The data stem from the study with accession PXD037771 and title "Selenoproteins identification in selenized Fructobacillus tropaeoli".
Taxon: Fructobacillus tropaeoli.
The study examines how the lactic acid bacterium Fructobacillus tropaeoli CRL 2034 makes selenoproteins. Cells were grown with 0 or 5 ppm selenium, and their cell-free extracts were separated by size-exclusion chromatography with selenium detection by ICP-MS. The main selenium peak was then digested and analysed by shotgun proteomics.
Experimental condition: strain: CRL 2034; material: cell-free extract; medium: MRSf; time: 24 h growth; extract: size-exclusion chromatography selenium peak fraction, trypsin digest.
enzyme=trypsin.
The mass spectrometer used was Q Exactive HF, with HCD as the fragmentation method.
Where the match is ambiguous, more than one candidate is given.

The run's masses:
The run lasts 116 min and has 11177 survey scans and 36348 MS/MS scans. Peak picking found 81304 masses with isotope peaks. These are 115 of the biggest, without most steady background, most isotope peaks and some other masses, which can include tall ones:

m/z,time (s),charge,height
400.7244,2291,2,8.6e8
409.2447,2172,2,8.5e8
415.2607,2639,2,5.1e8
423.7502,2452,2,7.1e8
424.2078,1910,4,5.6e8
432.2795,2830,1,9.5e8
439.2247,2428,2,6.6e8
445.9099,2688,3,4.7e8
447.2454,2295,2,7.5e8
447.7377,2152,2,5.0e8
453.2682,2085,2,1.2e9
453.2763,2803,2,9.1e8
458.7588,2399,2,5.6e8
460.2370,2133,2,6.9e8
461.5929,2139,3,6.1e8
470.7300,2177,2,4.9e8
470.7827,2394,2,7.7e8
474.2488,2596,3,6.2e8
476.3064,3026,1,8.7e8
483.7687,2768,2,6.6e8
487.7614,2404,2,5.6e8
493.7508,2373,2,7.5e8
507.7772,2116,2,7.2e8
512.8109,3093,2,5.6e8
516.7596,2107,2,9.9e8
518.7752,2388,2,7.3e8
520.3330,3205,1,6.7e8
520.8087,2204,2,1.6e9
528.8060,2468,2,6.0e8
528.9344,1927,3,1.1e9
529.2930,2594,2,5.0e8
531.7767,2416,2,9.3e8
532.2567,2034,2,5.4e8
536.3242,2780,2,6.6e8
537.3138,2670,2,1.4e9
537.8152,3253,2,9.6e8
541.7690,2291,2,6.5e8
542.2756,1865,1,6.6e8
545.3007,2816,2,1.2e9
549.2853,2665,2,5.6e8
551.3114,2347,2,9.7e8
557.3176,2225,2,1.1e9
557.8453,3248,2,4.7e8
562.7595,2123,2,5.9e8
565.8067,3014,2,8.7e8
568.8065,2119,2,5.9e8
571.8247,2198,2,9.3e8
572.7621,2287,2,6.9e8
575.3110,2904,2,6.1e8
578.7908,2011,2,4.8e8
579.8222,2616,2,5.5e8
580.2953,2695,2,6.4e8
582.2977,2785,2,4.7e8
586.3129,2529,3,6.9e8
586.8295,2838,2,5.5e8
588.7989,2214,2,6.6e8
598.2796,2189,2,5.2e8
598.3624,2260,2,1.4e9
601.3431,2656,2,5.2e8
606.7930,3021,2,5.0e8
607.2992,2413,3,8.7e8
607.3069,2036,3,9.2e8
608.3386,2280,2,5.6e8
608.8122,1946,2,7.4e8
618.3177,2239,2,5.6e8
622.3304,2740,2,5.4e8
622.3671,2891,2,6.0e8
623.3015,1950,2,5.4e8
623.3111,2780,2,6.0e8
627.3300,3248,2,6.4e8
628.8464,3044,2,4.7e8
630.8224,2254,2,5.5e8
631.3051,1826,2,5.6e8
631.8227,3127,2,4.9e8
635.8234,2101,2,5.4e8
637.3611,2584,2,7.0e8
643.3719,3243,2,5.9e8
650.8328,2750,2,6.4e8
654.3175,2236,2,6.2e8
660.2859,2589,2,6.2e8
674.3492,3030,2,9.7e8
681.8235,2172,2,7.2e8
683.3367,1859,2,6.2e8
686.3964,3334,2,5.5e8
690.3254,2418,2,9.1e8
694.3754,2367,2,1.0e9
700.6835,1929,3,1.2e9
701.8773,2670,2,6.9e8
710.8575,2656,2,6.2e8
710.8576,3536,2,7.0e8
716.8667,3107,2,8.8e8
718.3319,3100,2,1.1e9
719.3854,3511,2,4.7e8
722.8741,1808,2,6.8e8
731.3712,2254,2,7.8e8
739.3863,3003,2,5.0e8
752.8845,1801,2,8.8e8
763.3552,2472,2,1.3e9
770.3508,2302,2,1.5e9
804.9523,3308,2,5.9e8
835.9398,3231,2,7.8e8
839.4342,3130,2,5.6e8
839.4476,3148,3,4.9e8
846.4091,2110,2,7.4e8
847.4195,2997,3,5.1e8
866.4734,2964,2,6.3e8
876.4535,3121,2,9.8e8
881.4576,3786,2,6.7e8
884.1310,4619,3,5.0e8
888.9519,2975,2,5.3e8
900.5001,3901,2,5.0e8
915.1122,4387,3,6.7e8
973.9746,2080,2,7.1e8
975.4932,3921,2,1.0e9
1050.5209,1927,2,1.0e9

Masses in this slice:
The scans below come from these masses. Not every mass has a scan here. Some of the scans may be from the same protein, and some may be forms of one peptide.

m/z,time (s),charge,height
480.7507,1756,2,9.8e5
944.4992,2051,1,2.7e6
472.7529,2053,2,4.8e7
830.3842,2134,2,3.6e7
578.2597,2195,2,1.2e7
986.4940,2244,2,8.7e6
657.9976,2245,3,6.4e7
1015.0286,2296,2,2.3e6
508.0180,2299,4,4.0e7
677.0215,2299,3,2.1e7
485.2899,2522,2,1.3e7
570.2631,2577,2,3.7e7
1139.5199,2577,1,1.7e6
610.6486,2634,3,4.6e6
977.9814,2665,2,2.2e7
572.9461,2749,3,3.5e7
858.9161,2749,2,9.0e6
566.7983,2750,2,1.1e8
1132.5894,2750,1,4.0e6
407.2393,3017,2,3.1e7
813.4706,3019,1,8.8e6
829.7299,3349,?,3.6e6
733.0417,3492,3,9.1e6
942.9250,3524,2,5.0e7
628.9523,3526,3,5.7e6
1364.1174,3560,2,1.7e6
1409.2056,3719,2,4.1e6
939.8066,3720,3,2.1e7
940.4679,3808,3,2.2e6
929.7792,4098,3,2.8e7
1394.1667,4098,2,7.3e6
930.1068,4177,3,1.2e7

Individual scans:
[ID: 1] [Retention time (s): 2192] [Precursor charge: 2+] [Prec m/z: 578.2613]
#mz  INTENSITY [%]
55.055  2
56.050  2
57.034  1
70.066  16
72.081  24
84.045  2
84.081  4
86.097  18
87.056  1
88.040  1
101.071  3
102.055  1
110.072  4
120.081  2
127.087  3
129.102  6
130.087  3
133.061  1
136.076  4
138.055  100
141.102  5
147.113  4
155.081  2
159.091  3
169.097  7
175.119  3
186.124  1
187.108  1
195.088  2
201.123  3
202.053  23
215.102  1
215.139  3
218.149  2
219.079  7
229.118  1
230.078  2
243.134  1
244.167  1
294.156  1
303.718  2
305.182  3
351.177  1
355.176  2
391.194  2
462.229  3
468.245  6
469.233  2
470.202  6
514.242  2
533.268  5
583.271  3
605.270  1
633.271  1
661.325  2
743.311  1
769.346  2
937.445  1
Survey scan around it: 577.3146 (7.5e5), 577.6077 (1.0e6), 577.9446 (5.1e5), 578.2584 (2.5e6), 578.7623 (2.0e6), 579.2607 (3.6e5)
Proposed peptide: AM[Oxidation]PAWDYSAK
Probability correct: 0.99
Protein: Acetylornithine deacetylase/Succinyl-diaminopimelate desuccinylase or related deacylase (ArgE) (FTRO_0013150, A0A3F3H6M6)
Fragment annotation: 70.066 imm P, 84.081 imm K-NH3, 88.040 imm D, 129.102 y1-H2O+, 130.087 y1-NH3+, 136.076 imm Y, 147.113 y1+, 155.081 b2-CH4SO+, 159.091 imm W, 201.123 y2-NH3+, 218.149 y2+, 219.079 b2+, 305.182 y3+, 468.245 y4+, 583.271 y5+, 769.346 y6+, 937.445 y8+
Another precursor seems to contribute: HGVGYDNVDLQAASER (3+), giving 175.119 y1+, 195.088 b2+, 294.156 b3+, 351.177 b4+, 391.194 y3+, 462.229 y4+, 514.242 b5+, 533.268 y5+, 661.325 y6+, 743.311 b7+

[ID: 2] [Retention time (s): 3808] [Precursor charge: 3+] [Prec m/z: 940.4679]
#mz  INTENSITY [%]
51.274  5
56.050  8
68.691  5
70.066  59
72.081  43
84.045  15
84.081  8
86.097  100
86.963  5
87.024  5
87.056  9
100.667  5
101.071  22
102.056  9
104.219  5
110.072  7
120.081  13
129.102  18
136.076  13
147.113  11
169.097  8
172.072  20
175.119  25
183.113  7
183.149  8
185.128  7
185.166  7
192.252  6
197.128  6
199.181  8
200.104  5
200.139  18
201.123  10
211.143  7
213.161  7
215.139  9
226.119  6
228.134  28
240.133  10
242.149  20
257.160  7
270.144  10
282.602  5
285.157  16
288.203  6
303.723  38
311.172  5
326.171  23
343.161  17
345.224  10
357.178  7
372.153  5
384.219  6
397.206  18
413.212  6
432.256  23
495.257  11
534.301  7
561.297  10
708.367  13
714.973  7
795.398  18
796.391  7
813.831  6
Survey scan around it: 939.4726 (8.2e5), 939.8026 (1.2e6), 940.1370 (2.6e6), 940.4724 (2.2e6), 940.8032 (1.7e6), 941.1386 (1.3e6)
Proposed peptide: GNLQVNITSPATN[Deamidated]GDDAQLLSFESGIR as its M+1 isotope
Probability correct: 0.70
Competing matches: GNLQVN[Deamidated]ITSPATNGDDAQLLSFESGIR as its M+1 isotope, 0.15; something else, 0.15
Protein: Acetylornithine deacetylase/Succinyl-diaminopimelate desuccinylase or related deacylase (ArgE) (FTRO_0013150, A0A3F3H6M6)
Fragment annotation, taking the likeliest candidate: 70.066 imm P, 72.081 imm V, 84.045 imm E-H2O, 86.097 imm L/I, 87.056 imm N, 101.071 imm Q, 102.056 imm E, 120.081 imm F, 169.097 internal PA, 172.072 b2+, 175.119 y1+, 183.113 internal LS-H2O, 197.128 internal IT-H2O, 200.104 internal AQ, 200.139 internal NL-CO, 201.123 internal LS, 215.139 internal IT, 228.134 internal NL, 242.149 internal LQ, 257.160 a3+, 270.144 internal PAT, 285.157 b3+, 288.203 y2+, 345.224 y3+, 357.178 internal TSPA, 413.212 b4+, 432.256 y4+, 495.257 b5-NH3+, 561.297 y5+, 708.367 y6+, 795.398 y7+

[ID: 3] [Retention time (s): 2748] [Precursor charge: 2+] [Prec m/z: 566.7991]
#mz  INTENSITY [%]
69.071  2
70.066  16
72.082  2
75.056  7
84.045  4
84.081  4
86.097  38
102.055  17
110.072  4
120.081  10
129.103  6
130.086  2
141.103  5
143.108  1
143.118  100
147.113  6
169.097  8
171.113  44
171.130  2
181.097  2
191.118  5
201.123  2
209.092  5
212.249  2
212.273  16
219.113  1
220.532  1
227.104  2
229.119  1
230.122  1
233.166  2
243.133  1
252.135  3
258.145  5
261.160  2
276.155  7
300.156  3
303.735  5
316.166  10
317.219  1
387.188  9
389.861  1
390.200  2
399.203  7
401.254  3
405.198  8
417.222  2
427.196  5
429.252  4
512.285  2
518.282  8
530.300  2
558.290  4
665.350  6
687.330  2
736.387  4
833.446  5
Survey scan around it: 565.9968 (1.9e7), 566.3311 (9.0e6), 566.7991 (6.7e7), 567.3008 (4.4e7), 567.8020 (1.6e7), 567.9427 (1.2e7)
Proposed peptide: GIEPAFIEEK
Probability correct: 0.99
Protein: Acetylornithine deacetylase/Succinyl-diaminopimelate desuccinylase or related deacylase (ArgE) (FTRO_0013150, A0A3F3H6M6)
Fragment annotation: 70.066 imm P, 84.045 imm E-H2O, 84.081 imm K-NH3, 86.097 imm L/I, 102.055 imm E, 120.081 imm F, 129.103 y1-H2O+, 130.086 y1-NH3+, 141.103 internal PA-CO, 143.118 a2+, 147.113 y1+, 169.097 internal PA, 171.113 b2+, 191.118 internal AF-CO, 209.092 internal EP-H2O, 219.113 internal AF, 227.104 internal EP, 233.166 internal FI-CO, 243.133 internal IE, 258.145 y2-H2O+, 261.160 internal FI, 276.155 y2+, 300.156 b3+, 316.166 internal PAF, 387.188 y3-H2O+, 390.200 internal FIE, 405.198 y3+, 417.222 y7++, 429.252 internal PAFI, 518.282 y4+, 558.290 precursor-NH3++, 665.350 y5+, 736.387 y6+, 833.446 y7+

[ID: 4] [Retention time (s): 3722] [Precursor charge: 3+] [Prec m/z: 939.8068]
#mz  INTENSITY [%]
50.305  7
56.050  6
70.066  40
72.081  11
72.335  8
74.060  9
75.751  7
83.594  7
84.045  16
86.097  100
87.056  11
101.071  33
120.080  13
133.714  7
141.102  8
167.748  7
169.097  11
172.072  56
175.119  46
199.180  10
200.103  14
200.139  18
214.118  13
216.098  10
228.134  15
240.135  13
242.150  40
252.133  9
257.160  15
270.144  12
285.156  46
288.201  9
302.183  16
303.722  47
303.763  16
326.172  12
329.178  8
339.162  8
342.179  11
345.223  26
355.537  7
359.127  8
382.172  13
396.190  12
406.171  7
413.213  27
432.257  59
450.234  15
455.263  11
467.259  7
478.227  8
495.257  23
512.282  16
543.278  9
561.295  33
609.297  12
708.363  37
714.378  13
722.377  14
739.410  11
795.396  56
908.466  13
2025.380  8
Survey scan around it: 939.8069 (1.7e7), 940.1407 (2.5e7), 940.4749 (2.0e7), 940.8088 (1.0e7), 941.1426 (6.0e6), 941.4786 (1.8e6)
Proposed peptide: GNLQVNITSPATNGDDAQLLSFESGIR
Probability correct: 0.99
Protein: Acetylornithine deacetylase/Succinyl-diaminopimelate desuccinylase or related deacylase (ArgE) (FTRO_0013150, A0A3F3H6M6)
Fragment annotation: 70.066 imm P, 72.081 imm V, 74.060 imm T, 84.045 imm E-H2O, 86.097 imm L/I, 87.056 imm N, 101.071 imm Q, 120.080 imm F, 141.102 internal PA-CO, 169.097 internal PA, 172.072 b2+, 175.119 y1+, 200.103 internal AQ, 200.139 internal NL-CO, 214.118 internal VN, 216.098 internal TN, 228.134 internal NL, 242.150 internal LQ, 252.133 internal PAT-H2O, 257.160 a3+, 270.144 internal PAT, 285.156 b3+, 288.201 y2+, 329.178 internal NIT, 345.223 y3+, 396.190 b4-NH3+, 413.213 b4+, 432.257 y4+, 455.263 internal NLQV, 495.257 b5-NH3+, 512.282 b5+, 543.278 y5-H2O+, 561.295 y5+, 609.297 b6-NH3+, 708.363 y6+, 722.377 b7-NH3+, 739.410 b7+, 795.396 y7+, 908.466 y8+

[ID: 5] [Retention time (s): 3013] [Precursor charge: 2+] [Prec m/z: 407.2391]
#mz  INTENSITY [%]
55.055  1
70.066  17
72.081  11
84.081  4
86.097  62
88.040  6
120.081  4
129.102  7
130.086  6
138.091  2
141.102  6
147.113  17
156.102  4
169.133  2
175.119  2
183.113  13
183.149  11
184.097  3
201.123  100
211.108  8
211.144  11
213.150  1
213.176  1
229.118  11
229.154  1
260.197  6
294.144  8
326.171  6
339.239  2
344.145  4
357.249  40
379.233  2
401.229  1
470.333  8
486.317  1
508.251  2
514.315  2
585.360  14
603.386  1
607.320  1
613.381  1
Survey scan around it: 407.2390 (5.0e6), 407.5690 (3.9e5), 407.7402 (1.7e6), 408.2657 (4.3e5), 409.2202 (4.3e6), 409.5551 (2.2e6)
Proposed peptide: DLDLPLK
Probability correct: 0.99
Protein: Acetylornithine deacetylase/Succinyl-diaminopimelate desuccinylase or related deacylase (ArgE) (FTRO_0013150, A0A3F3H6M6)
Fragment annotation: 70.066 imm P, 84.081 imm K-NH3, 86.097 imm L/I, 88.040 a1+, 129.102 y1-H2O+, 130.086 y1-NH3+, 147.113 y1+, 183.149 internal LP-CO, 201.123 a2+, 211.108 b2-H2O+, 211.144 internal LP, 229.118 b2+, 260.197 y2+, 326.171 internal DLP, 339.239 y3-H2O+, 344.145 b3+, 357.249 y3+, 470.333 y4+, 585.360 y5+

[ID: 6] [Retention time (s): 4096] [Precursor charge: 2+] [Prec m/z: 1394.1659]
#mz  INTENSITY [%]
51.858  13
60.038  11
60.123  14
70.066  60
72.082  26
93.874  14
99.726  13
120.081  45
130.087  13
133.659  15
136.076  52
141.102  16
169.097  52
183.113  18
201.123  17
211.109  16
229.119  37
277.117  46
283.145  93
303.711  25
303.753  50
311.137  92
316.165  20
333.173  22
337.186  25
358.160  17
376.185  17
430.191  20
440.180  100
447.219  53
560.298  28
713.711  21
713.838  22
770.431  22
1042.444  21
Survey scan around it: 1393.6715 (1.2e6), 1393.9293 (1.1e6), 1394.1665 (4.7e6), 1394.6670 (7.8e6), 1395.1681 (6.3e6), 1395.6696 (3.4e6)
Proposed peptide: YFEVEPAPAFGFSPDAEYPIINGEK
Probability correct: 0.90
Protein: Acetylornithine deacetylase/Succinyl-diaminopimelate desuccinylase or related deacylase (ArgE) (FTRO_0013150, A0A3F3H6M6)
Fragment annotation: 70.066 imm P, 72.082 imm V, 120.081 imm F, 130.087 y1-NH3+, 136.076 imm Y, 141.102 internal PA-CO, 169.097 internal PA, 277.117 internal FE, 283.145 a2+, 311.137 b2+, 316.165 internal PAF, 333.173 y3+, 337.186 internal PAPA, 358.160 internal EVE, 376.185 internal FEV, 430.191 y4-NH3+, 440.180 b3+, 447.219 y4+, 560.298 y5+, 770.431 y7+

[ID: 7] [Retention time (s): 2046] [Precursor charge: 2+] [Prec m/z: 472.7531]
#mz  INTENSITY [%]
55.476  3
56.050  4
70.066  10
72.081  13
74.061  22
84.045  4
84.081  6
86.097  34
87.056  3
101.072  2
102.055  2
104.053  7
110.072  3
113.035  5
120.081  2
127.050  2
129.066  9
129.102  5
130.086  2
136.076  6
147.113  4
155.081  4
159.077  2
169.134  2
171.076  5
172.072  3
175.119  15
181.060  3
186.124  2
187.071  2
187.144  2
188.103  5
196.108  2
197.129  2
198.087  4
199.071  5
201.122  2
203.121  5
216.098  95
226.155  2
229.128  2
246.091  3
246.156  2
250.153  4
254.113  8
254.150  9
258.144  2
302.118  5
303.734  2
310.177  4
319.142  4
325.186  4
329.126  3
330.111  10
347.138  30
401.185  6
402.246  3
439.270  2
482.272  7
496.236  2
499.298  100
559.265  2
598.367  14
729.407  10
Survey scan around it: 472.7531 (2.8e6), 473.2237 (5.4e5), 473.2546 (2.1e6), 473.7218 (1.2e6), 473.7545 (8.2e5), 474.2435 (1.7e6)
Proposed peptide: TNMVPGVAR
Probability correct: 0.99
Protein: Acetylornithine deacetylase/Succinyl-diaminopimelate desuccinylase or related deacylase (ArgE) (FTRO_0013150, A0A3F3H6M6)
Fragment annotation: 70.066 imm P, 72.081 imm V, 74.061 a1+, 87.056 imm N, 104.053 imm M, 155.081 internal PG, 169.134 internal VP-CO, 175.119 y1+, 188.103 a2+, 197.129 internal VP, 198.087 b2-H2O+, 199.071 b2-NH3+, 216.098 b2+, 229.128 y2-NH3+, 246.091 internal NM, 246.156 y2+, 250.153 y5++, 254.150 internal VPG, 319.142 a3+, 325.186 internal PGVA, 329.126 b3-H2O+, 330.111 b3-NH3+, 347.138 b3+, 402.246 y4+, 482.272 y5-NH3+, 499.298 y5+, 598.367 y6+, 729.407 y7+

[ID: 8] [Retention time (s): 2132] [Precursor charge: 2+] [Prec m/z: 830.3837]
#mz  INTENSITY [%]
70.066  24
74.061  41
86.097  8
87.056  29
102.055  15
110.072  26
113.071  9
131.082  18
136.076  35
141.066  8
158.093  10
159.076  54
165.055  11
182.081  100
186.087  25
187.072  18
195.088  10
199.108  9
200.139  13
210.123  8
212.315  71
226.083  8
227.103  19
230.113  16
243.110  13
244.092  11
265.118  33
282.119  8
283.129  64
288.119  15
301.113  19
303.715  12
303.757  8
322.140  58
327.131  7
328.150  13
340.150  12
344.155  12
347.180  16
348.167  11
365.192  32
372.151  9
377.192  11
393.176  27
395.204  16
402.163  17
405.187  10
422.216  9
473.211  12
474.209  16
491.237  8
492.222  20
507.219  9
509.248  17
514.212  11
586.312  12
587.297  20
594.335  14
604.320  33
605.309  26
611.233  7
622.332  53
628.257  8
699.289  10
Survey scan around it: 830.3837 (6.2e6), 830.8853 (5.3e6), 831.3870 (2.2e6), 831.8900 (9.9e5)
Proposed peptide: QVHGSLPETGENAGTY
Probability correct: 0.90
Protein: Acetylornithine deacetylase/Succinyl-diaminopimelate desuccinylase or related deacylase (ArgE) (FTRO_0013150, A0A3F3H6M6)
Fragment annotation: 70.066 imm P, 74.061 imm T, 86.097 imm L/I, 87.056 imm N, 102.055 imm E, 110.072 imm H, 131.082 internal TG-CO, 136.076 imm Y, 141.066 internal TG-H2O, 158.093 internal NA-CO, 159.076 internal TG, 182.081 y1+, 186.087 internal NA, 187.072 internal GE, 195.088 internal HG, 199.108 internal PE-CO, 200.139 a2+, 210.123 b2-H2O+, 226.083 internal EN-H2O, 227.103 internal PE, 230.113 internal AGT, 243.110 internal NAG, 244.092 internal EN, 265.118 y2-H2O+, 282.119 internal HGS, 283.129 y2+, 288.119 internal ETG, 301.113 internal GEN, 322.140 y3-H2O+, 328.150 internal PET, 340.150 y3+, 344.155 internal NAGT, 347.180 b3-H2O+, 348.167 b3-NH3+, 365.192 b3+, 372.151 internal GENA, 393.176 y4-H2O+, 395.204 internal HGSL, 402.163 internal TGEN, 405.187 b4-NH3+, 422.216 b4+, 491.237 b5-H2O+, 492.222 b5-NH3+, 507.219 y5-H2O+, 509.248 b5+, 514.212 internal PETGE, 594.335 a6+, 604.320 b6-H2O+, 605.309 b6-NH3+, 622.332 b6+, 628.257 internal PETGEN

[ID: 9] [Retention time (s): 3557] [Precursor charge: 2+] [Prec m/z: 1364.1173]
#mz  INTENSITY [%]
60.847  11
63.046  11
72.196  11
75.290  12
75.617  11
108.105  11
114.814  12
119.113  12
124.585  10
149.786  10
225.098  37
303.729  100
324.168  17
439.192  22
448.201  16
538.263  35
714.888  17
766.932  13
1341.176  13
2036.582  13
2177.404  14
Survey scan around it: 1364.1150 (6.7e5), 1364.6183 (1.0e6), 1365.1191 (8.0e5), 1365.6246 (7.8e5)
Proposed peptide: SHVDVMPAGEGWETDPFDPVIEDGK
Probability correct: 0.60
Competing matches: something else, 0.40
Protein: Acetylornithine deacetylase/Succinyl-diaminopimelate desuccinylase or related deacylase (ArgE) (FTRO_0013150, A0A3F3H6M6), if the peptide is right
Fragment annotation: 225.098 b2+, 324.168 b3+, 439.192 b4+, 448.201 y4+, 538.263 b5+

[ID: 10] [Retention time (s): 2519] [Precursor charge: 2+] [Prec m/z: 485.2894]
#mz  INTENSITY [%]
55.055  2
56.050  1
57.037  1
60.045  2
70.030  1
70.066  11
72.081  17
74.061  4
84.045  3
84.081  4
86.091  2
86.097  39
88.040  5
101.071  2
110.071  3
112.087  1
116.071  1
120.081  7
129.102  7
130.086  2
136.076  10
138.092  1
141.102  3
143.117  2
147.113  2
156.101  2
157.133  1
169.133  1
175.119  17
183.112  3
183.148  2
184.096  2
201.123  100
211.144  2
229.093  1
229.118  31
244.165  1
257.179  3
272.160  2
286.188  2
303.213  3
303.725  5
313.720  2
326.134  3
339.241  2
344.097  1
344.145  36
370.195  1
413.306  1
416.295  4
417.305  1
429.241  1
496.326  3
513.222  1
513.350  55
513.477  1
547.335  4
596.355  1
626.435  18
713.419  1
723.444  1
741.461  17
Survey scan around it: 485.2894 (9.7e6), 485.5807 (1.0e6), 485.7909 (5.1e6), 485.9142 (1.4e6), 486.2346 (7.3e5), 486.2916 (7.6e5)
Compared with scan 5, this peptide measures about 156.10 Da heavier. Shared peaks include scan 5's b2+ and b3+. Moved by the same mass: scan 5's y1+ to 303.213 (y2+ here), y2+ to 416.295 (y3+ here), y3+ to 513.350 (y4+ here), y4+ to 626.435 (y5+ here), y5+ to 741.461 (y6+ here).
Proposed peptide: DLDLPLKR
Probability correct: 0.99
Protein: Acetylornithine deacetylase/Succinyl-diaminopimelate desuccinylase or related deacylase (ArgE) (FTRO_0013150, A0A3F3H6M6)
Fragment annotation: 70.066 imm P, 84.081 imm K-NH3, 86.097 imm L/I, 88.040 a1+, 112.087 imm R-NH3, 175.119 y1+, 183.148 internal LP-CO, 201.123 a2+, 211.144 internal LP, 229.118 b2+, 257.179 y4++, 286.188 y2-NH3+, 303.213 y2+, 313.720 y5++, 326.134 b3-H2O+, 339.241 internal PLK, 344.145 b3+, 416.295 y3+, 496.326 y4-NH3+, 513.350 y4+, 626.435 y5+, 723.444 y6-H2O+, 741.461 y6+

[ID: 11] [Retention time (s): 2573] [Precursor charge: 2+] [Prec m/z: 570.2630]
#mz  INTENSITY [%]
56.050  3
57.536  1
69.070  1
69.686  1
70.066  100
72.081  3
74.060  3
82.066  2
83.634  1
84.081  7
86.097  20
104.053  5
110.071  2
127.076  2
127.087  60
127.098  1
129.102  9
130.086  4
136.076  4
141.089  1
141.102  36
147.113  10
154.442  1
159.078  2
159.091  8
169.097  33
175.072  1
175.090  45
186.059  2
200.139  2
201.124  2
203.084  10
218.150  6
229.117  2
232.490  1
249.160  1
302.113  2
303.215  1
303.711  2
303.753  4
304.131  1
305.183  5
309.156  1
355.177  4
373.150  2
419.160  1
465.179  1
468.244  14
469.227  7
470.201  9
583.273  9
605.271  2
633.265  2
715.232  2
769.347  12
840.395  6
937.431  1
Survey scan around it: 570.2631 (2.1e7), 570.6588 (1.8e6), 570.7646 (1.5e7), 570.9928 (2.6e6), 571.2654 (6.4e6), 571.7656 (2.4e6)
Relative to scan 1, this peptide measures about 16.00 Da lighter. Shared peaks include scan 1's y1+, y2+, y3+, y4+, y5+, y6+ and y8+. Moved by the same mass: scan 1's b2+ to 203.084.
Proposed peptide: AMPAWDYSAK
Probability correct: 0.99
Protein: Acetylornithine deacetylase/Succinyl-diaminopimelate desuccinylase or related deacylase (ArgE) (FTRO_0013150, A0A3F3H6M6)
Fragment annotation: 70.066 imm P, 84.081 imm K-NH3, 104.053 imm M, 129.102 y1-H2O+, 130.086 y1-NH3+, 136.076 imm Y, 141.102 internal PA-CO, 147.113 y1+, 159.078 internal SA, 159.091 imm W, 169.097 internal PA, 175.090 a2+, 200.139 y2-H2O+, 201.124 y2-NH3+, 203.084 b2+, 218.150 y2+, 302.113 internal WD, 305.183 y3+, 355.177 internal PAW, 373.150 internal AWD, 465.179 internal WDY, 468.244 y4+, 469.227 y8++, 470.201 internal PAWD, 583.273 y5+, 633.265 internal PAWDY, 769.347 y6+, 840.395 y7+, 937.431 y8+

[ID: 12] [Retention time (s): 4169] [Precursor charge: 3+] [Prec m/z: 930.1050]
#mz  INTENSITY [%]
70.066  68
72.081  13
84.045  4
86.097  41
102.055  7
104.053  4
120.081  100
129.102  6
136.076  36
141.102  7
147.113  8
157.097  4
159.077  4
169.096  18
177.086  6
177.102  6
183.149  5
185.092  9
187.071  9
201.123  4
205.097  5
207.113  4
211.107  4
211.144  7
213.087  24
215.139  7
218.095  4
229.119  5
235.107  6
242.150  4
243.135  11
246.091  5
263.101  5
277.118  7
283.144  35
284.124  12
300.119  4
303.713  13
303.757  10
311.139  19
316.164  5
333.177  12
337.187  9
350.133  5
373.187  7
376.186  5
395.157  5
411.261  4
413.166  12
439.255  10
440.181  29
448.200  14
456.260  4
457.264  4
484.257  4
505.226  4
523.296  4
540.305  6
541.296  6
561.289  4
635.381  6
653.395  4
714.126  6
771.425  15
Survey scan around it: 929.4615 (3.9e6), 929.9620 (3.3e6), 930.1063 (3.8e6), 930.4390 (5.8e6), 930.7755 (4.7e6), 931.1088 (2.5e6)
Relative to scan 6, this peptide measures about 0.98 Da heavier. Shared peaks include that scan's b2+, b3+ and y3+. Shifted by that mass: scan 6's y4+ to 448.200.
Proposed peptide: YFEVEPAPAFGFSPDAEYPIIN[Deamidated]GEK
Probability correct: 0.65
Competing matches: something else, 0.35
Protein: Acetylornithine deacetylase/Succinyl-diaminopimelate desuccinylase or related deacylase (ArgE) (FTRO_0013150, A0A3F3H6M6), if the peptide is right
Fragment annotation: 70.066 imm P, 72.081 imm V, 84.045 imm E-H2O, 86.097 imm L/I, 102.055 imm E, 120.081 imm F, 129.102 y1-H2O+, 136.076 imm Y, 141.102 internal PA-CO, 147.113 y1+, 157.097 internal SP-CO, 159.077 internal DA-CO, 169.096 internal PA, 177.102 internal FG-CO, 183.149 internal PI-CO, 185.092 internal SP, 187.071 internal DA, 201.123 internal EV-CO, 205.097 internal FG, 207.113 internal FS-CO, 211.107 internal EV-H2O, 211.144 internal PI, 213.087 internal PD, 229.119 internal EV, 235.107 internal FS, 277.118 internal FE, 283.144 a2+, 284.124 internal PDA, 300.119 internal SPD, 311.139 b2+, 316.164 internal PAF, 333.177 y3+, 337.187 internal PAPA, 373.187 internal PAFG, 376.186 internal FEV, 413.166 internal PDAE, 439.255 internal PIIN[Deamidated], 440.181 b3+, 448.200 y4+, 484.257 internal PAPAF, 505.226 internal FEVE, 561.289 y5+, 771.425 y7+

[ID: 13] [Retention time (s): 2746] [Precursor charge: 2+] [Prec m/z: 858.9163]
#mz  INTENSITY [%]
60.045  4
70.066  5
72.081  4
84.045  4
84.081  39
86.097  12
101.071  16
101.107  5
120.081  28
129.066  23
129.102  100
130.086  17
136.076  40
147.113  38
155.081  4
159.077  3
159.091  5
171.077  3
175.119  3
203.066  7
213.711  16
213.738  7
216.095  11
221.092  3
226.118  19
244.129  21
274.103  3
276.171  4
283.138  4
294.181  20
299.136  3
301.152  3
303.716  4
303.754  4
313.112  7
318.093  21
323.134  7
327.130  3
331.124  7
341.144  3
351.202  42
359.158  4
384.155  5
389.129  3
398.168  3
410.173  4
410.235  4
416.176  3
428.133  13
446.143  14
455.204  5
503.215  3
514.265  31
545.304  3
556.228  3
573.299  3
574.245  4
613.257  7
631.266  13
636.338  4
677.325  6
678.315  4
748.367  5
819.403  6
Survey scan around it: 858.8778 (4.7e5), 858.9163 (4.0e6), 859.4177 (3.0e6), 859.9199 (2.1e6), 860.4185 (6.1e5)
Proposed peptide: GASDDKGPGLAAYYGFK
Probability correct: 0.99
Protein: Acetylornithine deacetylase/Succinyl-diaminopimelate desuccinylase or related deacylase (ArgE) (FTRO_0013150, A0A3F3H6M6)
Fragment annotation: 60.045 imm S, 70.066 imm P, 84.081 imm K-NH3, 86.097 imm L/I, 101.071 a2+, 101.107 imm K, 120.081 imm F, 129.066 b2+, 129.102 y1-H2O+, 130.086 y1-NH3+, 136.076 imm Y, 147.113 y1+, 155.081 internal GP, 159.077 internal AS, 203.066 internal SD, 216.095 b3+, 221.092 internal YG, 244.129 internal DK, 274.103 internal ASD, 276.171 y2-H2O+, 294.181 y2+, 301.152 internal DKG, 313.112 b4-H2O+, 318.093 internal SDD, 331.124 b4+, 351.202 y3+, 359.158 internal DDK, 384.155 internal YYG, 389.129 internal ASDD, 398.168 internal AYY, 416.176 internal DDKG, 514.265 y4+, 556.228 b6-H2O+, 573.299 internal PGLAAY, 574.245 b6+, 613.257 b7-H2O+, 631.266 b7+, 636.338 y12++, 677.325 y5+, 748.367 y6+, 819.403 y7+

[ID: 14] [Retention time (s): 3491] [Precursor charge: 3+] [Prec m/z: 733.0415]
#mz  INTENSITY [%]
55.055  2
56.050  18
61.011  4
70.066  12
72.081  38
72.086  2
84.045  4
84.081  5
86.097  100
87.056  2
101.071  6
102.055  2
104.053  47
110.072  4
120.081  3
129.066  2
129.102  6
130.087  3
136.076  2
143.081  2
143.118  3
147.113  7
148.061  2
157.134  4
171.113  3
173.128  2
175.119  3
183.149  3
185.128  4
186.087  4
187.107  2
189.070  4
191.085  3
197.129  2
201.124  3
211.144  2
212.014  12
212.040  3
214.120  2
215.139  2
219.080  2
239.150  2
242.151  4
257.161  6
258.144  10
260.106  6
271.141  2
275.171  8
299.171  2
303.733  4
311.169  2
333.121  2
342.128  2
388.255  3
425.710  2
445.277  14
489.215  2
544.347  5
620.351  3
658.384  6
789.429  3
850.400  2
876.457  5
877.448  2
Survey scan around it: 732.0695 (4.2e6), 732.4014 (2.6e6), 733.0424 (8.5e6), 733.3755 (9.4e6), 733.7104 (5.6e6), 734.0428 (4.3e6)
Proposed peptide: LGVNHVDDVMGALSMNVGIQK
Probability correct: 0.99
Protein: Acetylornithine deacetylase/Succinyl-diaminopimelate desuccinylase or related deacylase (ArgE) (FTRO_0013150, A0A3F3H6M6)
Fragment annotation: 72.081 imm V, 84.045 imm Q-NH3, 84.081 imm K-NH3, 86.097 imm L/I, 87.056 imm N, 101.071 imm Q, 104.053 imm M, 110.072 imm H, 129.066 internal GA, 129.102 y1-H2O+, 130.087 y1-NH3+, 143.118 a2+, 147.113 y1+, 157.134 internal AL-CO, 171.113 b2+, 173.128 internal LS-CO, 185.128 internal AL, 189.070 internal MG, 191.085 internal SM-CO, 201.124 internal LS, 214.120 internal VN, 219.080 internal SM, 242.151 internal IQ, 257.161 y2-H2O+, 258.144 y2-NH3+, 260.106 internal MGA, 271.141 internal GVN, 275.171 y2+, 299.171 internal GIQ, 333.121 internal SMN, 388.255 y3+, 425.710 b8++, 445.277 y4+, 544.347 y5+, 620.351 b6+, 658.384 y6+, 789.429 y7+, 850.400 b8+, 876.457 y8+

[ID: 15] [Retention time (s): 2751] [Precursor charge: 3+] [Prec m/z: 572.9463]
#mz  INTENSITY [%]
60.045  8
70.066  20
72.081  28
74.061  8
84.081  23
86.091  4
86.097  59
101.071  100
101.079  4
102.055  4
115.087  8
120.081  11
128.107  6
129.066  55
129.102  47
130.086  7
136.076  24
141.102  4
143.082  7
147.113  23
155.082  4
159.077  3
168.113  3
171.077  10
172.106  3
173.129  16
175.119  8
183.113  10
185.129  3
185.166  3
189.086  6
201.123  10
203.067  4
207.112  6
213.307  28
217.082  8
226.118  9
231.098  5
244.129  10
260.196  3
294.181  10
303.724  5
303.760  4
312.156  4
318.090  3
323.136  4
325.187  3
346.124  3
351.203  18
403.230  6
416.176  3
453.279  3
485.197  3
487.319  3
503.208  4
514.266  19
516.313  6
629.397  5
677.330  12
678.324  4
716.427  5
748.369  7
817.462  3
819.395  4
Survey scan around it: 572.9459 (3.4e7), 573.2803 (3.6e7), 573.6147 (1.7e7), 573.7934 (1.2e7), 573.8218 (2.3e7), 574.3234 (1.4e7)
The same neutral mass as scan 13, in a different charge state and at about the same time. Shared peaks include that scan's b2+, y1+, y2+, y3+, y4+, y5+, y6+ and y7+.
Proposed peptide: GASDDKGPGLAAYYGFK
Probability correct: 0.99
Protein: Acetylornithine deacetylase/Succinyl-diaminopimelate desuccinylase or related deacylase (ArgE) (FTRO_0013150, A0A3F3H6M6)
Fragment annotation: 60.045 imm S, 70.066 imm P, 74.061 y1++, 84.081 imm K-NH3, 86.097 imm L/I, 101.071 a2+, 115.087 internal AA-CO, 120.081 imm F, 129.066 b2+, 129.102 y1-H2O+, 130.086 y1-NH3+, 136.076 imm Y, 143.082 internal AA, 147.113 y1+, 155.082 internal GP, 159.077 internal AS, 185.129 internal LA, 203.067 internal SD, 244.129 internal DK, 294.181 y2+, 318.090 internal SDD, 325.187 internal GPGL, 351.203 y3+, 416.176 internal DDKG, 514.266 y4+, 677.330 y5+, 748.369 y6+, 819.395 y7+
Another precursor seems to contribute: VTETSLLLDR (2+), giving 175.119 y1+, 201.123 b2+, 403.230 y3+, 516.313 y4+, 629.397 y5+, 716.427 y6+

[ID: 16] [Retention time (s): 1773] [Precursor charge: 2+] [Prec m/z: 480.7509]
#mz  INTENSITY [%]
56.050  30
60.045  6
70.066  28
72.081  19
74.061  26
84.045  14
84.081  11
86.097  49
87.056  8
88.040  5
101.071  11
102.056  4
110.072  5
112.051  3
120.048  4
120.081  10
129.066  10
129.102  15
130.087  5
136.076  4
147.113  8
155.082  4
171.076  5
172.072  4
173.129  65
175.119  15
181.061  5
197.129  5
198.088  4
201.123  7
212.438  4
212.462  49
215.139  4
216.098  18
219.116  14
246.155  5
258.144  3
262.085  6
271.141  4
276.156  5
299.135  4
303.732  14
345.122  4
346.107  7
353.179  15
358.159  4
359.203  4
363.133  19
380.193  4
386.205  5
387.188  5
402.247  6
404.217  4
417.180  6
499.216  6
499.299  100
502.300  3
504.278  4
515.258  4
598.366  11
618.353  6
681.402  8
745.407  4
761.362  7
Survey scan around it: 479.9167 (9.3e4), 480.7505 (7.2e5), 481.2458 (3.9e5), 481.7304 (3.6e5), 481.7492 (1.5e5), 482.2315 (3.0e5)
Compared with scan 7, this peptide measures about 16.00 Da heavier. Recurring here: scan 7's b2+, y1+, y2+, y4+, y5+ and y6+. Moved by the same mass: scan 7's b3+ to 363.133, y7+ to 745.407.
Proposed peptide: TNM[Oxidation]VPGVAR
Probability correct: 0.99
Protein: Acetylornithine deacetylase/Succinyl-diaminopimelate desuccinylase or related deacylase (ArgE) (FTRO_0013150, A0A3F3H6M6)
Fragment annotation: 70.066 imm P, 72.081 imm V, 74.061 a1+, 87.056 imm N, 175.119 y1+, 198.088 b2-H2O+, 216.098 b2+, 246.155 y2+, 299.135 b3-CH4SO+, 345.122 b3-H2O+, 346.107 b3-NH3+, 363.133 b3+, 402.247 y4+, 499.299 y5+, 598.366 y6+, 681.402 y7-CH4SO+, 745.407 y7+

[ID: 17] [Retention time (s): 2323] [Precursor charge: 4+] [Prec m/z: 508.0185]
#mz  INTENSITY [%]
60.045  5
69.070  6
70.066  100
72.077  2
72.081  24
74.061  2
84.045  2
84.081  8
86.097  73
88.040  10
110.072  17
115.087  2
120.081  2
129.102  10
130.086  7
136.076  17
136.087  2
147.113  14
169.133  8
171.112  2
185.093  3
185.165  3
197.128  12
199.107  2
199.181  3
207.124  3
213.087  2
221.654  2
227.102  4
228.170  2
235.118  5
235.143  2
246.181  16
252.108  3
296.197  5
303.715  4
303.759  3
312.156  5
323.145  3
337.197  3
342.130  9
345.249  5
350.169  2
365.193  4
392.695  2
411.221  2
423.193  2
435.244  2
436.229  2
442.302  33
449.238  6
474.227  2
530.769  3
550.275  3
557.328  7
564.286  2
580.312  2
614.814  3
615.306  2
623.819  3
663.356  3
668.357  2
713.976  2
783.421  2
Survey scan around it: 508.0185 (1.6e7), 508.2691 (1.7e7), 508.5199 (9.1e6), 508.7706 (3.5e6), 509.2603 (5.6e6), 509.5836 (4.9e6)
Proposed peptide: IGGHAQVPHYVSPEDPVVK
Probability correct: 0.99
Protein: Acetylornithine deacetylase/Succinyl-diaminopimelate desuccinylase or related deacylase (ArgE) (FTRO_0013150, A0A3F3H6M6)
Fragment annotation: 60.045 imm S, 70.066 imm P, 72.081 imm V, 74.061 y1++, 84.045 imm E-H2O, 84.081 imm K-NH3, 86.097 imm L/I, 88.040 imm D, 110.072 imm H, 129.102 y1-H2O+, 130.086 y1-NH3+, 136.076 imm Y, 147.113 y1+, 169.133 internal VP-CO, 171.112 b2+, 185.093 internal SP, 197.128 internal VP, 199.107 internal PE-CO, 207.124 internal PH-CO, 213.087 internal DP, 221.654 y4++, 227.102 internal PE, 228.170 y2-H2O+, 235.118 internal PH, 246.181 y2+, 252.108 internal GGH, 296.197 internal PVV, 312.156 internal DPV, 323.145 internal GGHA, 337.197 a4+, 342.130 internal PED, 345.249 y3+, 350.169 internal YVS, 365.193 b4+, 411.221 internal DPVV, 436.229 b5+, 442.302 y4+, 449.238 b9++, 530.769 b10++, 557.328 y5+, 564.286 b6+, 614.814 b12-H2O++, 615.306 b12-NH3++, 623.819 b12++, 663.356 b7+, 668.357 y6-H2O+, 783.421 y7+

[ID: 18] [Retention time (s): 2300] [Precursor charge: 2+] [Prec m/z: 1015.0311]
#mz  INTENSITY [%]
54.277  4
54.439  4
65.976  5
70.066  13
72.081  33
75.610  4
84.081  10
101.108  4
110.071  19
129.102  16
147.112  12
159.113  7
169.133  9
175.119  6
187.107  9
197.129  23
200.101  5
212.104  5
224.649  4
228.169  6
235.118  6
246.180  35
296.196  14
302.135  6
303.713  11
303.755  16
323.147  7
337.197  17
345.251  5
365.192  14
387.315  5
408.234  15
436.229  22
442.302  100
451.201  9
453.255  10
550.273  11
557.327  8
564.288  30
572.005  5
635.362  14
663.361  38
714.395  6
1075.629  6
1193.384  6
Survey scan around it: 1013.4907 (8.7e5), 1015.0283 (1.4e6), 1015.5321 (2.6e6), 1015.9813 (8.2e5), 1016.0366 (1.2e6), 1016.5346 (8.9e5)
Same neutral mass as scan 17, at another charge and at about the same time. Shared peaks include scan 17's b5+, b6+, b7+, y1+, y2+, y3+, y4+ and y5+.
Proposed peptide: IGGHAQVPHYVSPEDPVVK
Probability correct: 0.99
Protein: Acetylornithine deacetylase/Succinyl-diaminopimelate desuccinylase or related deacylase (ArgE) (FTRO_0013150, A0A3F3H6M6)
Fragment annotation: 70.066 imm P, 72.081 imm V, 84.081 imm K-NH3, 101.108 imm K, 110.071 imm H, 129.102 y1-H2O+, 147.112 y1+, 159.113 internal VS-CO, 169.133 internal VP-CO, 187.107 internal VS, 197.129 internal VP, 200.101 internal AQ, 228.169 y2-H2O+, 235.118 internal PH, 246.180 y2+, 296.196 internal PVV, 323.147 internal GGHA, 337.197 a4+, 345.251 y3+, 365.192 b4+, 408.234 a5+, 436.229 b5+, 442.302 y4+, 557.327 y5+, 564.288 b6+, 635.362 a7+, 663.361 b7+

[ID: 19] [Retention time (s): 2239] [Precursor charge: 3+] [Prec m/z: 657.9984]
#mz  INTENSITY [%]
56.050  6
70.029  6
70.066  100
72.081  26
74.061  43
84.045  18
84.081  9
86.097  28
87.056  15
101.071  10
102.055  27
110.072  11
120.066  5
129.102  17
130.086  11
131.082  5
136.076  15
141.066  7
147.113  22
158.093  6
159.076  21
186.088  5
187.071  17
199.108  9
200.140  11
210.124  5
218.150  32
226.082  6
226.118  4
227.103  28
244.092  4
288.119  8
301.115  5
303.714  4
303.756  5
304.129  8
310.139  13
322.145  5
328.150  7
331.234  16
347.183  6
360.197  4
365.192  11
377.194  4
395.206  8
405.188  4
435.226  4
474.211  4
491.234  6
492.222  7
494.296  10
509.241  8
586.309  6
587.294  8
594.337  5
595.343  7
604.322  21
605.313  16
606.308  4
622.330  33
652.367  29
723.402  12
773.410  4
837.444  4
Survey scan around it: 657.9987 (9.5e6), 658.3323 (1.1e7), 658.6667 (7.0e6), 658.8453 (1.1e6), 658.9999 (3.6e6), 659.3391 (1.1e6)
Relative to scan 8, this peptide measures about 312.22 Da heavier. The peaks in common include that scan's b3+, b5+ and b6+. Moved by the same mass: that scan's y1+ to 494.296 (y4+ here), y2+ to 595.343 (y5+ here), y3+ to 652.367 (y6+ here).
Proposed peptide: QVHGSLPETGENAGTYLAK
Probability correct: 0.99
Protein: Acetylornithine deacetylase/Succinyl-diaminopimelate desuccinylase or related deacylase (ArgE) (FTRO_0013150, A0A3F3H6M6)
Fragment annotation: 70.066 imm P, 72.081 imm V, 74.061 y1++, 84.045 imm E-H2O, 84.081 imm K-NH3, 86.097 imm L/I, 87.056 imm N, 101.071 a1+, 102.055 imm E, 110.072 imm H, 129.102 y1-H2O+, 130.086 y1-NH3+, 131.082 internal TG-CO, 136.076 imm Y, 141.066 internal TG-H2O, 147.113 y1+, 158.093 internal NA-CO, 159.076 internal TG, 186.088 internal NA, 187.071 internal GE, 199.108 internal PE-CO, 200.140 a2+, 210.124 b2-H2O+, 218.150 y2+, 226.082 internal EN-H2O, 227.103 internal PE, 244.092 internal EN, 288.119 internal ETG, 301.115 internal GEN, 310.139 internal PET-H2O, 328.150 internal PET, 331.234 y3+, 347.183 b3-H2O+, 360.197 b7++, 365.192 b3+, 395.206 internal HGSL, 405.188 b4-NH3+, 435.226 internal GTYL, 491.234 b5-H2O+, 492.222 b5-NH3+, 494.296 y4+, 509.241 b5+, 594.337 a6+, 595.343 y5+, 604.322 b6-H2O+, 622.330 b6+, 652.367 y6+, 723.402 y7+, 837.444 y8+

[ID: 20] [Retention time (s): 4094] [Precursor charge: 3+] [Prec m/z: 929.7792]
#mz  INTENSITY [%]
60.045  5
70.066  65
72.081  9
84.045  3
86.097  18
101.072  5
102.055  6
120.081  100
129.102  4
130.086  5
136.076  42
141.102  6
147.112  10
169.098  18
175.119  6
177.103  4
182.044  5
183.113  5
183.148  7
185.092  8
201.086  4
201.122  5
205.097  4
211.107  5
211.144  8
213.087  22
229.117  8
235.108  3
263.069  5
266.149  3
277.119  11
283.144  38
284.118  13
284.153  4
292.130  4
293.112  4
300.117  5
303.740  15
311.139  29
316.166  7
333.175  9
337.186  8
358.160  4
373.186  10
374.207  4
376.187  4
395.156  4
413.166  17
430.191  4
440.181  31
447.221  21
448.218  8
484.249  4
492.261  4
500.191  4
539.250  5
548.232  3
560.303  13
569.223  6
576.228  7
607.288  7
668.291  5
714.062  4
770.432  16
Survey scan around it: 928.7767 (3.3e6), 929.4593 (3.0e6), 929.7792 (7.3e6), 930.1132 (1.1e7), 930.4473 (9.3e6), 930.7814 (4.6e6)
The same neutral mass as scan 6, at another charge and at about the same time. Shared peaks include that scan's b2+, b3+, y3+, y4+, y5+ and y7+.
Proposed peptide: YFEVEPAPAFGFSPDAEYPIINGEK
Probability correct: 0.90
Protein: Acetylornithine deacetylase/Succinyl-diaminopimelate desuccinylase or related deacylase (ArgE) (FTRO_0013150, A0A3F3H6M6)
Fragment annotation: 60.045 imm S, 70.066 imm P, 72.081 imm V, 84.045 imm E-H2O, 86.097 imm L/I, 102.055 imm E, 120.081 imm F, 129.102 y1-H2O+, 130.086 y1-NH3+, 136.076 imm Y, 141.102 internal PA-CO, 147.112 y1+, 169.098 internal PA, 177.103 internal FG-CO, 183.148 internal PI-CO, 185.092 internal SP, 201.086 internal AE, 201.122 internal EV-CO, 205.097 internal FG, 211.107 internal EV-H2O, 211.144 internal PI, 213.087 internal PD, 229.117 internal EV, 235.108 internal FS, 266.149 internal PAP, 277.119 internal FE, 283.144 a2+, 292.130 internal GFS, 293.112 internal EY, 300.117 internal SPD, 311.139 b2+, 316.166 internal PAF, 333.175 y3+, 337.186 internal PAPA, 358.160 internal EVE, 373.186 internal PAFG, 374.207 internal YPI, 376.187 internal FEV, 413.166 internal PDAE, 430.191 y4-NH3+, 440.181 b3+, 447.221 y4+, 539.250 b4+, 560.303 y5+, 576.228 internal PDAEY, 607.288 internal PAFGFS, 668.291 b5+, 770.432 y7+

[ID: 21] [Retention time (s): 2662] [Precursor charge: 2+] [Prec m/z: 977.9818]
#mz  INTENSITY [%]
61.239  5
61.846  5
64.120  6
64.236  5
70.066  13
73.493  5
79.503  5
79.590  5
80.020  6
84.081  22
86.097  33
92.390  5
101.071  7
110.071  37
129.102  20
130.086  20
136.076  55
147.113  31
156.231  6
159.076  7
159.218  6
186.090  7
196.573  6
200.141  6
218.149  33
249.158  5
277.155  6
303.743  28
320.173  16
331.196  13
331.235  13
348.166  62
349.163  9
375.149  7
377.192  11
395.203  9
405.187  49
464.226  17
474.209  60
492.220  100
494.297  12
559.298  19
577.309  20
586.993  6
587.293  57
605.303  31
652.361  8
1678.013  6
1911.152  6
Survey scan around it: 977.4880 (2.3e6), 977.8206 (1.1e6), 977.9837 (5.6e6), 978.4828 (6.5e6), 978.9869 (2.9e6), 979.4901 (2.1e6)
Compared with scan 19, this peptide measures about 17.02 Da lighter. Recurring here: that scan's y1+, y2+, y3+, y4+ and y6+. Shifted by that mass: that scan's b3+ to 348.166, b5+ to 492.220, b6+ to 605.303.
Proposed peptide: [Gln->pyro-Glu]-QVHGSLPETGENAGTYLAK
Probability correct: 0.99
Protein: Acetylornithine deacetylase/Succinyl-diaminopimelate desuccinylase or related deacylase (ArgE) (FTRO_0013150, A0A3F3H6M6)
Fragment annotation: 70.066 imm P, 84.081 imm K-NH3, 86.097 imm L/I, 101.071 imm Q, 110.071 imm H, 129.102 y1-H2O+, 130.086 y1-NH3+, 136.076 imm Y, 147.113 y1+, 159.076 internal TG, 200.141 y2-H2O+, 218.149 y2+, 249.158 internal YL-CO, 277.155 internal YL, 320.173 a3+, 331.235 y3+, 348.166 b3+, 377.192 a4+, 395.203 internal HGSL, 405.187 b4+, 464.226 a5+, 474.209 b5-H2O+, 492.220 b5+, 494.297 y4+, 577.309 a6+, 587.293 b6-H2O+, 605.303 b6+, 652.361 y6+

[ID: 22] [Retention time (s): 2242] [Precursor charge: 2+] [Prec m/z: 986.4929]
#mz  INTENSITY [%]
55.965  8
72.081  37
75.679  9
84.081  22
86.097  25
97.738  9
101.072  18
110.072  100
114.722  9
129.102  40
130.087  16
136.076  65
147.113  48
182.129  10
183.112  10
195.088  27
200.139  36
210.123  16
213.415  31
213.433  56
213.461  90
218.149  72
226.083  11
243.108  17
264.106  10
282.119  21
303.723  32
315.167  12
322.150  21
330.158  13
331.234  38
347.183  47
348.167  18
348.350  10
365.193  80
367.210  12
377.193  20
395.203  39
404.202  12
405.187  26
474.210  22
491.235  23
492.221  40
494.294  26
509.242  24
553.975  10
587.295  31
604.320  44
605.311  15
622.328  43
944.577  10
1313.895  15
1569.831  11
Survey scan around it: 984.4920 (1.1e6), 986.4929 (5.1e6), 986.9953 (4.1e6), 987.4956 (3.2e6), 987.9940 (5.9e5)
The same neutral mass as scan 19, at another charge and at about the same time. The peaks in common include that scan's b3+, b5+, b6+, y1+, y2+, y3+ and y4+.
Proposed peptide: QVHGSLPETGENAGTYLAK
Probability correct: 0.90
Protein: Acetylornithine deacetylase/Succinyl-diaminopimelate desuccinylase or related deacylase (ArgE) (FTRO_0013150, A0A3F3H6M6)
Fragment annotation: 72.081 imm V, 84.081 imm K-NH3, 86.097 imm L/I, 101.072 a1+, 110.072 imm H, 129.102 y1-H2O+, 130.087 y1-NH3+, 136.076 imm Y, 147.113 y1+, 195.088 internal HG, 200.139 a2+, 210.123 b2-H2O+, 218.149 y2+, 243.108 internal NAG, 264.106 internal HGS-H2O, 282.119 internal HGS, 331.234 y3+, 347.183 b3-H2O+, 348.167 b3-NH3+, 365.193 b3+, 395.203 internal HGSL, 404.202 b4-H2O+, 405.187 b4-NH3+, 491.235 b5-H2O+, 492.221 b5-NH3+, 494.294 y4+, 509.242 b5+, 604.320 b6-H2O+, 605.311 b6-NH3+, 622.328 b6+

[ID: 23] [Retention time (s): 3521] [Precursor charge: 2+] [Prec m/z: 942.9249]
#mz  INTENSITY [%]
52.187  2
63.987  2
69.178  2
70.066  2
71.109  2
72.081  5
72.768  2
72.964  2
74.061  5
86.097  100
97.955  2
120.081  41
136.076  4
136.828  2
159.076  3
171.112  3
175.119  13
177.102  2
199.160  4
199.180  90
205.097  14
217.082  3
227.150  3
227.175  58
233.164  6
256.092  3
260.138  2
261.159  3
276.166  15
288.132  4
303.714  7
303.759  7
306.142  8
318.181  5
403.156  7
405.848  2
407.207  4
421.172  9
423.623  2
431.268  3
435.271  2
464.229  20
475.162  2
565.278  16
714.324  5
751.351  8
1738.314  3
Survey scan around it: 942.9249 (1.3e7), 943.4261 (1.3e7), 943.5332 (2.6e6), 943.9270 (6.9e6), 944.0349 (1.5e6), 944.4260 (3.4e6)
Proposed peptide: LIFGTDEENDWTGMTR
Probability correct: 0.99
Protein: Acetylornithine deacetylase/Succinyl-diaminopimelate desuccinylase or related deacylase (ArgE) (FTRO_0013150, A0A3F3H6M6)
Fragment annotation: 74.061 imm T, 86.097 imm L/I, 120.081 imm F, 159.076 internal GT, 175.119 y1+, 177.102 internal FG-CO, 199.180 a2+, 205.097 internal FG, 217.082 internal TD, 227.175 b2+, 233.164 internal IF-CO, 260.138 internal WT-CO, 261.159 internal IF, 276.166 y2+, 288.132 internal WT, 306.142 internal FGT, 318.181 internal IFG, 407.207 y3+, 421.172 internal FGTD, 431.268 b4+, 464.229 y4+, 565.278 y5+, 751.351 y6+

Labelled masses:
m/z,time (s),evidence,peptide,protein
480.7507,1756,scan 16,TNM[Oxidation]VPGVAR,Acetylornithine deacetylase/Succinyl-diaminopimelate desuccinylase or related deacylase (ArgE) (A0A3F3H6M6)
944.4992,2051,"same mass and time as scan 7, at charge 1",TNMVPGVAR,Acetylornithine deacetylase/Succinyl-diaminopimelate desuccinylase or related deacylase (ArgE) (A0A3F3H6M6)
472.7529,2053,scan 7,TNMVPGVAR,Acetylornithine deacetylase/Succinyl-diaminopimelate desuccinylase or related deacylase (ArgE) (A0A3F3H6M6)
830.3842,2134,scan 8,QVHGSLPETGENAGTY,Acetylornithine deacetylase/Succinyl-diaminopimelate desuccinylase or related deacylase (ArgE) (A0A3F3H6M6)
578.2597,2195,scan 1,AM[Oxidation]PAWDYSAK,Acetylornithine deacetylase/Succinyl-diaminopimelate desuccinylase or related deacylase (ArgE) (A0A3F3H6M6)
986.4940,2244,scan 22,QVHGSLPETGENAGTYLAK,Acetylornithine deacetylase/Succinyl-diaminopimelate desuccinylase or related deacylase (ArgE) (A0A3F3H6M6)
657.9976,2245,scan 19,QVHGSLPETGENAGTYLAK,Acetylornithine deacetylase/Succinyl-diaminopimelate desuccinylase or related deacylase (ArgE) (A0A3F3H6M6)
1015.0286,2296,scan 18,IGGHAQVPHYVSPEDPVVK,Acetylornithine deacetylase/Succinyl-diaminopimelate desuccinylase or related deacylase (ArgE) (A0A3F3H6M6)
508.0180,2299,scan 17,IGGHAQVPHYVSPEDPVVK,Acetylornithine deacetylase/Succinyl-diaminopimelate desuccinylase or related deacylase (ArgE) (A0A3F3H6M6)
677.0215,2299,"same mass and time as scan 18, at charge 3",IGGHAQVPHYVSPEDPVVK,Acetylornithine deacetylase/Succinyl-diaminopimelate desuccinylase or related deacylase (ArgE) (A0A3F3H6M6)
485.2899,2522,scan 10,DLDLPLKR,Acetylornithine deacetylase/Succinyl-diaminopimelate desuccinylase or related deacylase (ArgE) (A0A3F3H6M6)
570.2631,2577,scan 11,AMPAWDYSAK,Acetylornithine deacetylase/Succinyl-diaminopimelate desuccinylase or related deacylase (ArgE) (A0A3F3H6M6)
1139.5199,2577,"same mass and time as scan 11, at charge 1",AMPAWDYSAK,Acetylornithine deacetylase/Succinyl-diaminopimelate desuccinylase or related deacylase (ArgE) (A0A3F3H6M6)
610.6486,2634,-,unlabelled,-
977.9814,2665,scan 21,[Gln->pyro-Glu]-QVHGSLPETGENAGTYLAK,Acetylornithine deacetylase/Succinyl-diaminopimelate desuccinylase or related deacylase (ArgE) (A0A3F3H6M6)
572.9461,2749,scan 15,GASDDKGPGLAAYYGFK,Acetylornithine deacetylase/Succinyl-diaminopimelate desuccinylase or related deacylase (ArgE) (A0A3F3H6M6)
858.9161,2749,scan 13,GASDDKGPGLAAYYGFK,Acetylornithine deacetylase/Succinyl-diaminopimelate desuccinylase or related deacylase (ArgE) (A0A3F3H6M6)
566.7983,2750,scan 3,GIEPAFIEEK,Acetylornithine deacetylase/Succinyl-diaminopimelate desuccinylase or related deacylase (ArgE) (A0A3F3H6M6)
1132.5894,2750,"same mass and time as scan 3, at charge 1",GIEPAFIEEK,Acetylornithine deacetylase/Succinyl-diaminopimelate desuccinylase or related deacylase (ArgE) (A0A3F3H6M6)
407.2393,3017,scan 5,DLDLPLK,Acetylornithine deacetylase/Succinyl-diaminopimelate desuccinylase or related deacylase (ArgE) (A0A3F3H6M6)
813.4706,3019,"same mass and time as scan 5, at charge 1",DLDLPLK,Acetylornithine deacetylase/Succinyl-diaminopimelate desuccinylase or related deacylase (ArgE) (A0A3F3H6M6)
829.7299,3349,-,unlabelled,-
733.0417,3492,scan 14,LGVNHVDDVMGALSMNVGIQK,Acetylornithine deacetylase/Succinyl-diaminopimelate desuccinylase or related deacylase (ArgE) (A0A3F3H6M6)
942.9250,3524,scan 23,LIFGTDEENDWTGMTR,Acetylornithine deacetylase/Succinyl-diaminopimelate desuccinylase or related deacylase (ArgE) (A0A3F3H6M6)
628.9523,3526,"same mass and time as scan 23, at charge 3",LIFGTDEENDWTGMTR,Acetylornithine deacetylase/Succinyl-diaminopimelate desuccinylase or related deacylase (ArgE) (A0A3F3H6M6)
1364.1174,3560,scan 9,SHVDVMPAGEGWETDPFDPVIEDGK (uncertain),"Acetylornithine deacetylase/Succinyl-diaminopimelate desuccinylase or related deacylase (ArgE) (A0A3F3H6M6), if the peptide is right"
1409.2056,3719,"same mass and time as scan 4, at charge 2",GNLQVNITSPATNGDDAQLLSFESGIR,Acetylornithine deacetylase/Succinyl-diaminopimelate desuccinylase or related deacylase (ArgE) (A0A3F3H6M6)
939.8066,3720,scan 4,GNLQVNITSPATNGDDAQLLSFESGIR,Acetylornithine deacetylase/Succinyl-diaminopimelate desuccinylase or related deacylase (ArgE) (A0A3F3H6M6)
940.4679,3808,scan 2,GNLQVNITSPATN[Deamidated]GDDAQLLSFESGIR as its M+1 isotope (uncertain),Acetylornithine deacetylase/Succinyl-diaminopimelate desuccinylase or related deacylase (ArgE) (A0A3F3H6M6)
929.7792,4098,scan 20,YFEVEPAPAFGFSPDAEYPIINGEK,Acetylornithine deacetylase/Succinyl-diaminopimelate desuccinylase or related deacylase (ArgE) (A0A3F3H6M6)
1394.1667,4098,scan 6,YFEVEPAPAFGFSPDAEYPIINGEK,Acetylornithine deacetylase/Succinyl-diaminopimelate desuccinylase or related deacylase (ArgE) (A0A3F3H6M6)
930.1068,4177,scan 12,YFEVEPAPAFGFSPDAEYPIIN[Deamidated]GEK (uncertain),"Acetylornithine deacetylase/Succinyl-diaminopimelate desuccinylase or related deacylase (ArgE) (A0A3F3H6M6), if the peptide is right"

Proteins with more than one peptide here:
- Scans 1, 2, 3, 4, 5, 6, 7, 8, 10, 11, 13, 14, 15, 16, 17, 18, 19, 20, 21, 22 and 23: 13 peptides of Acetylornithine deacetylase/Succinyl-diaminopimelate desuccinylase or related deacylase (ArgE) (FTRO_0013150, A0A3F3H6M6). These scans cover residues 116-132, 136-143, 147-223, 267-285, 316-336, 354-363 and 367-395 of its 471 residues. Scans 9 and 12 may belong here too.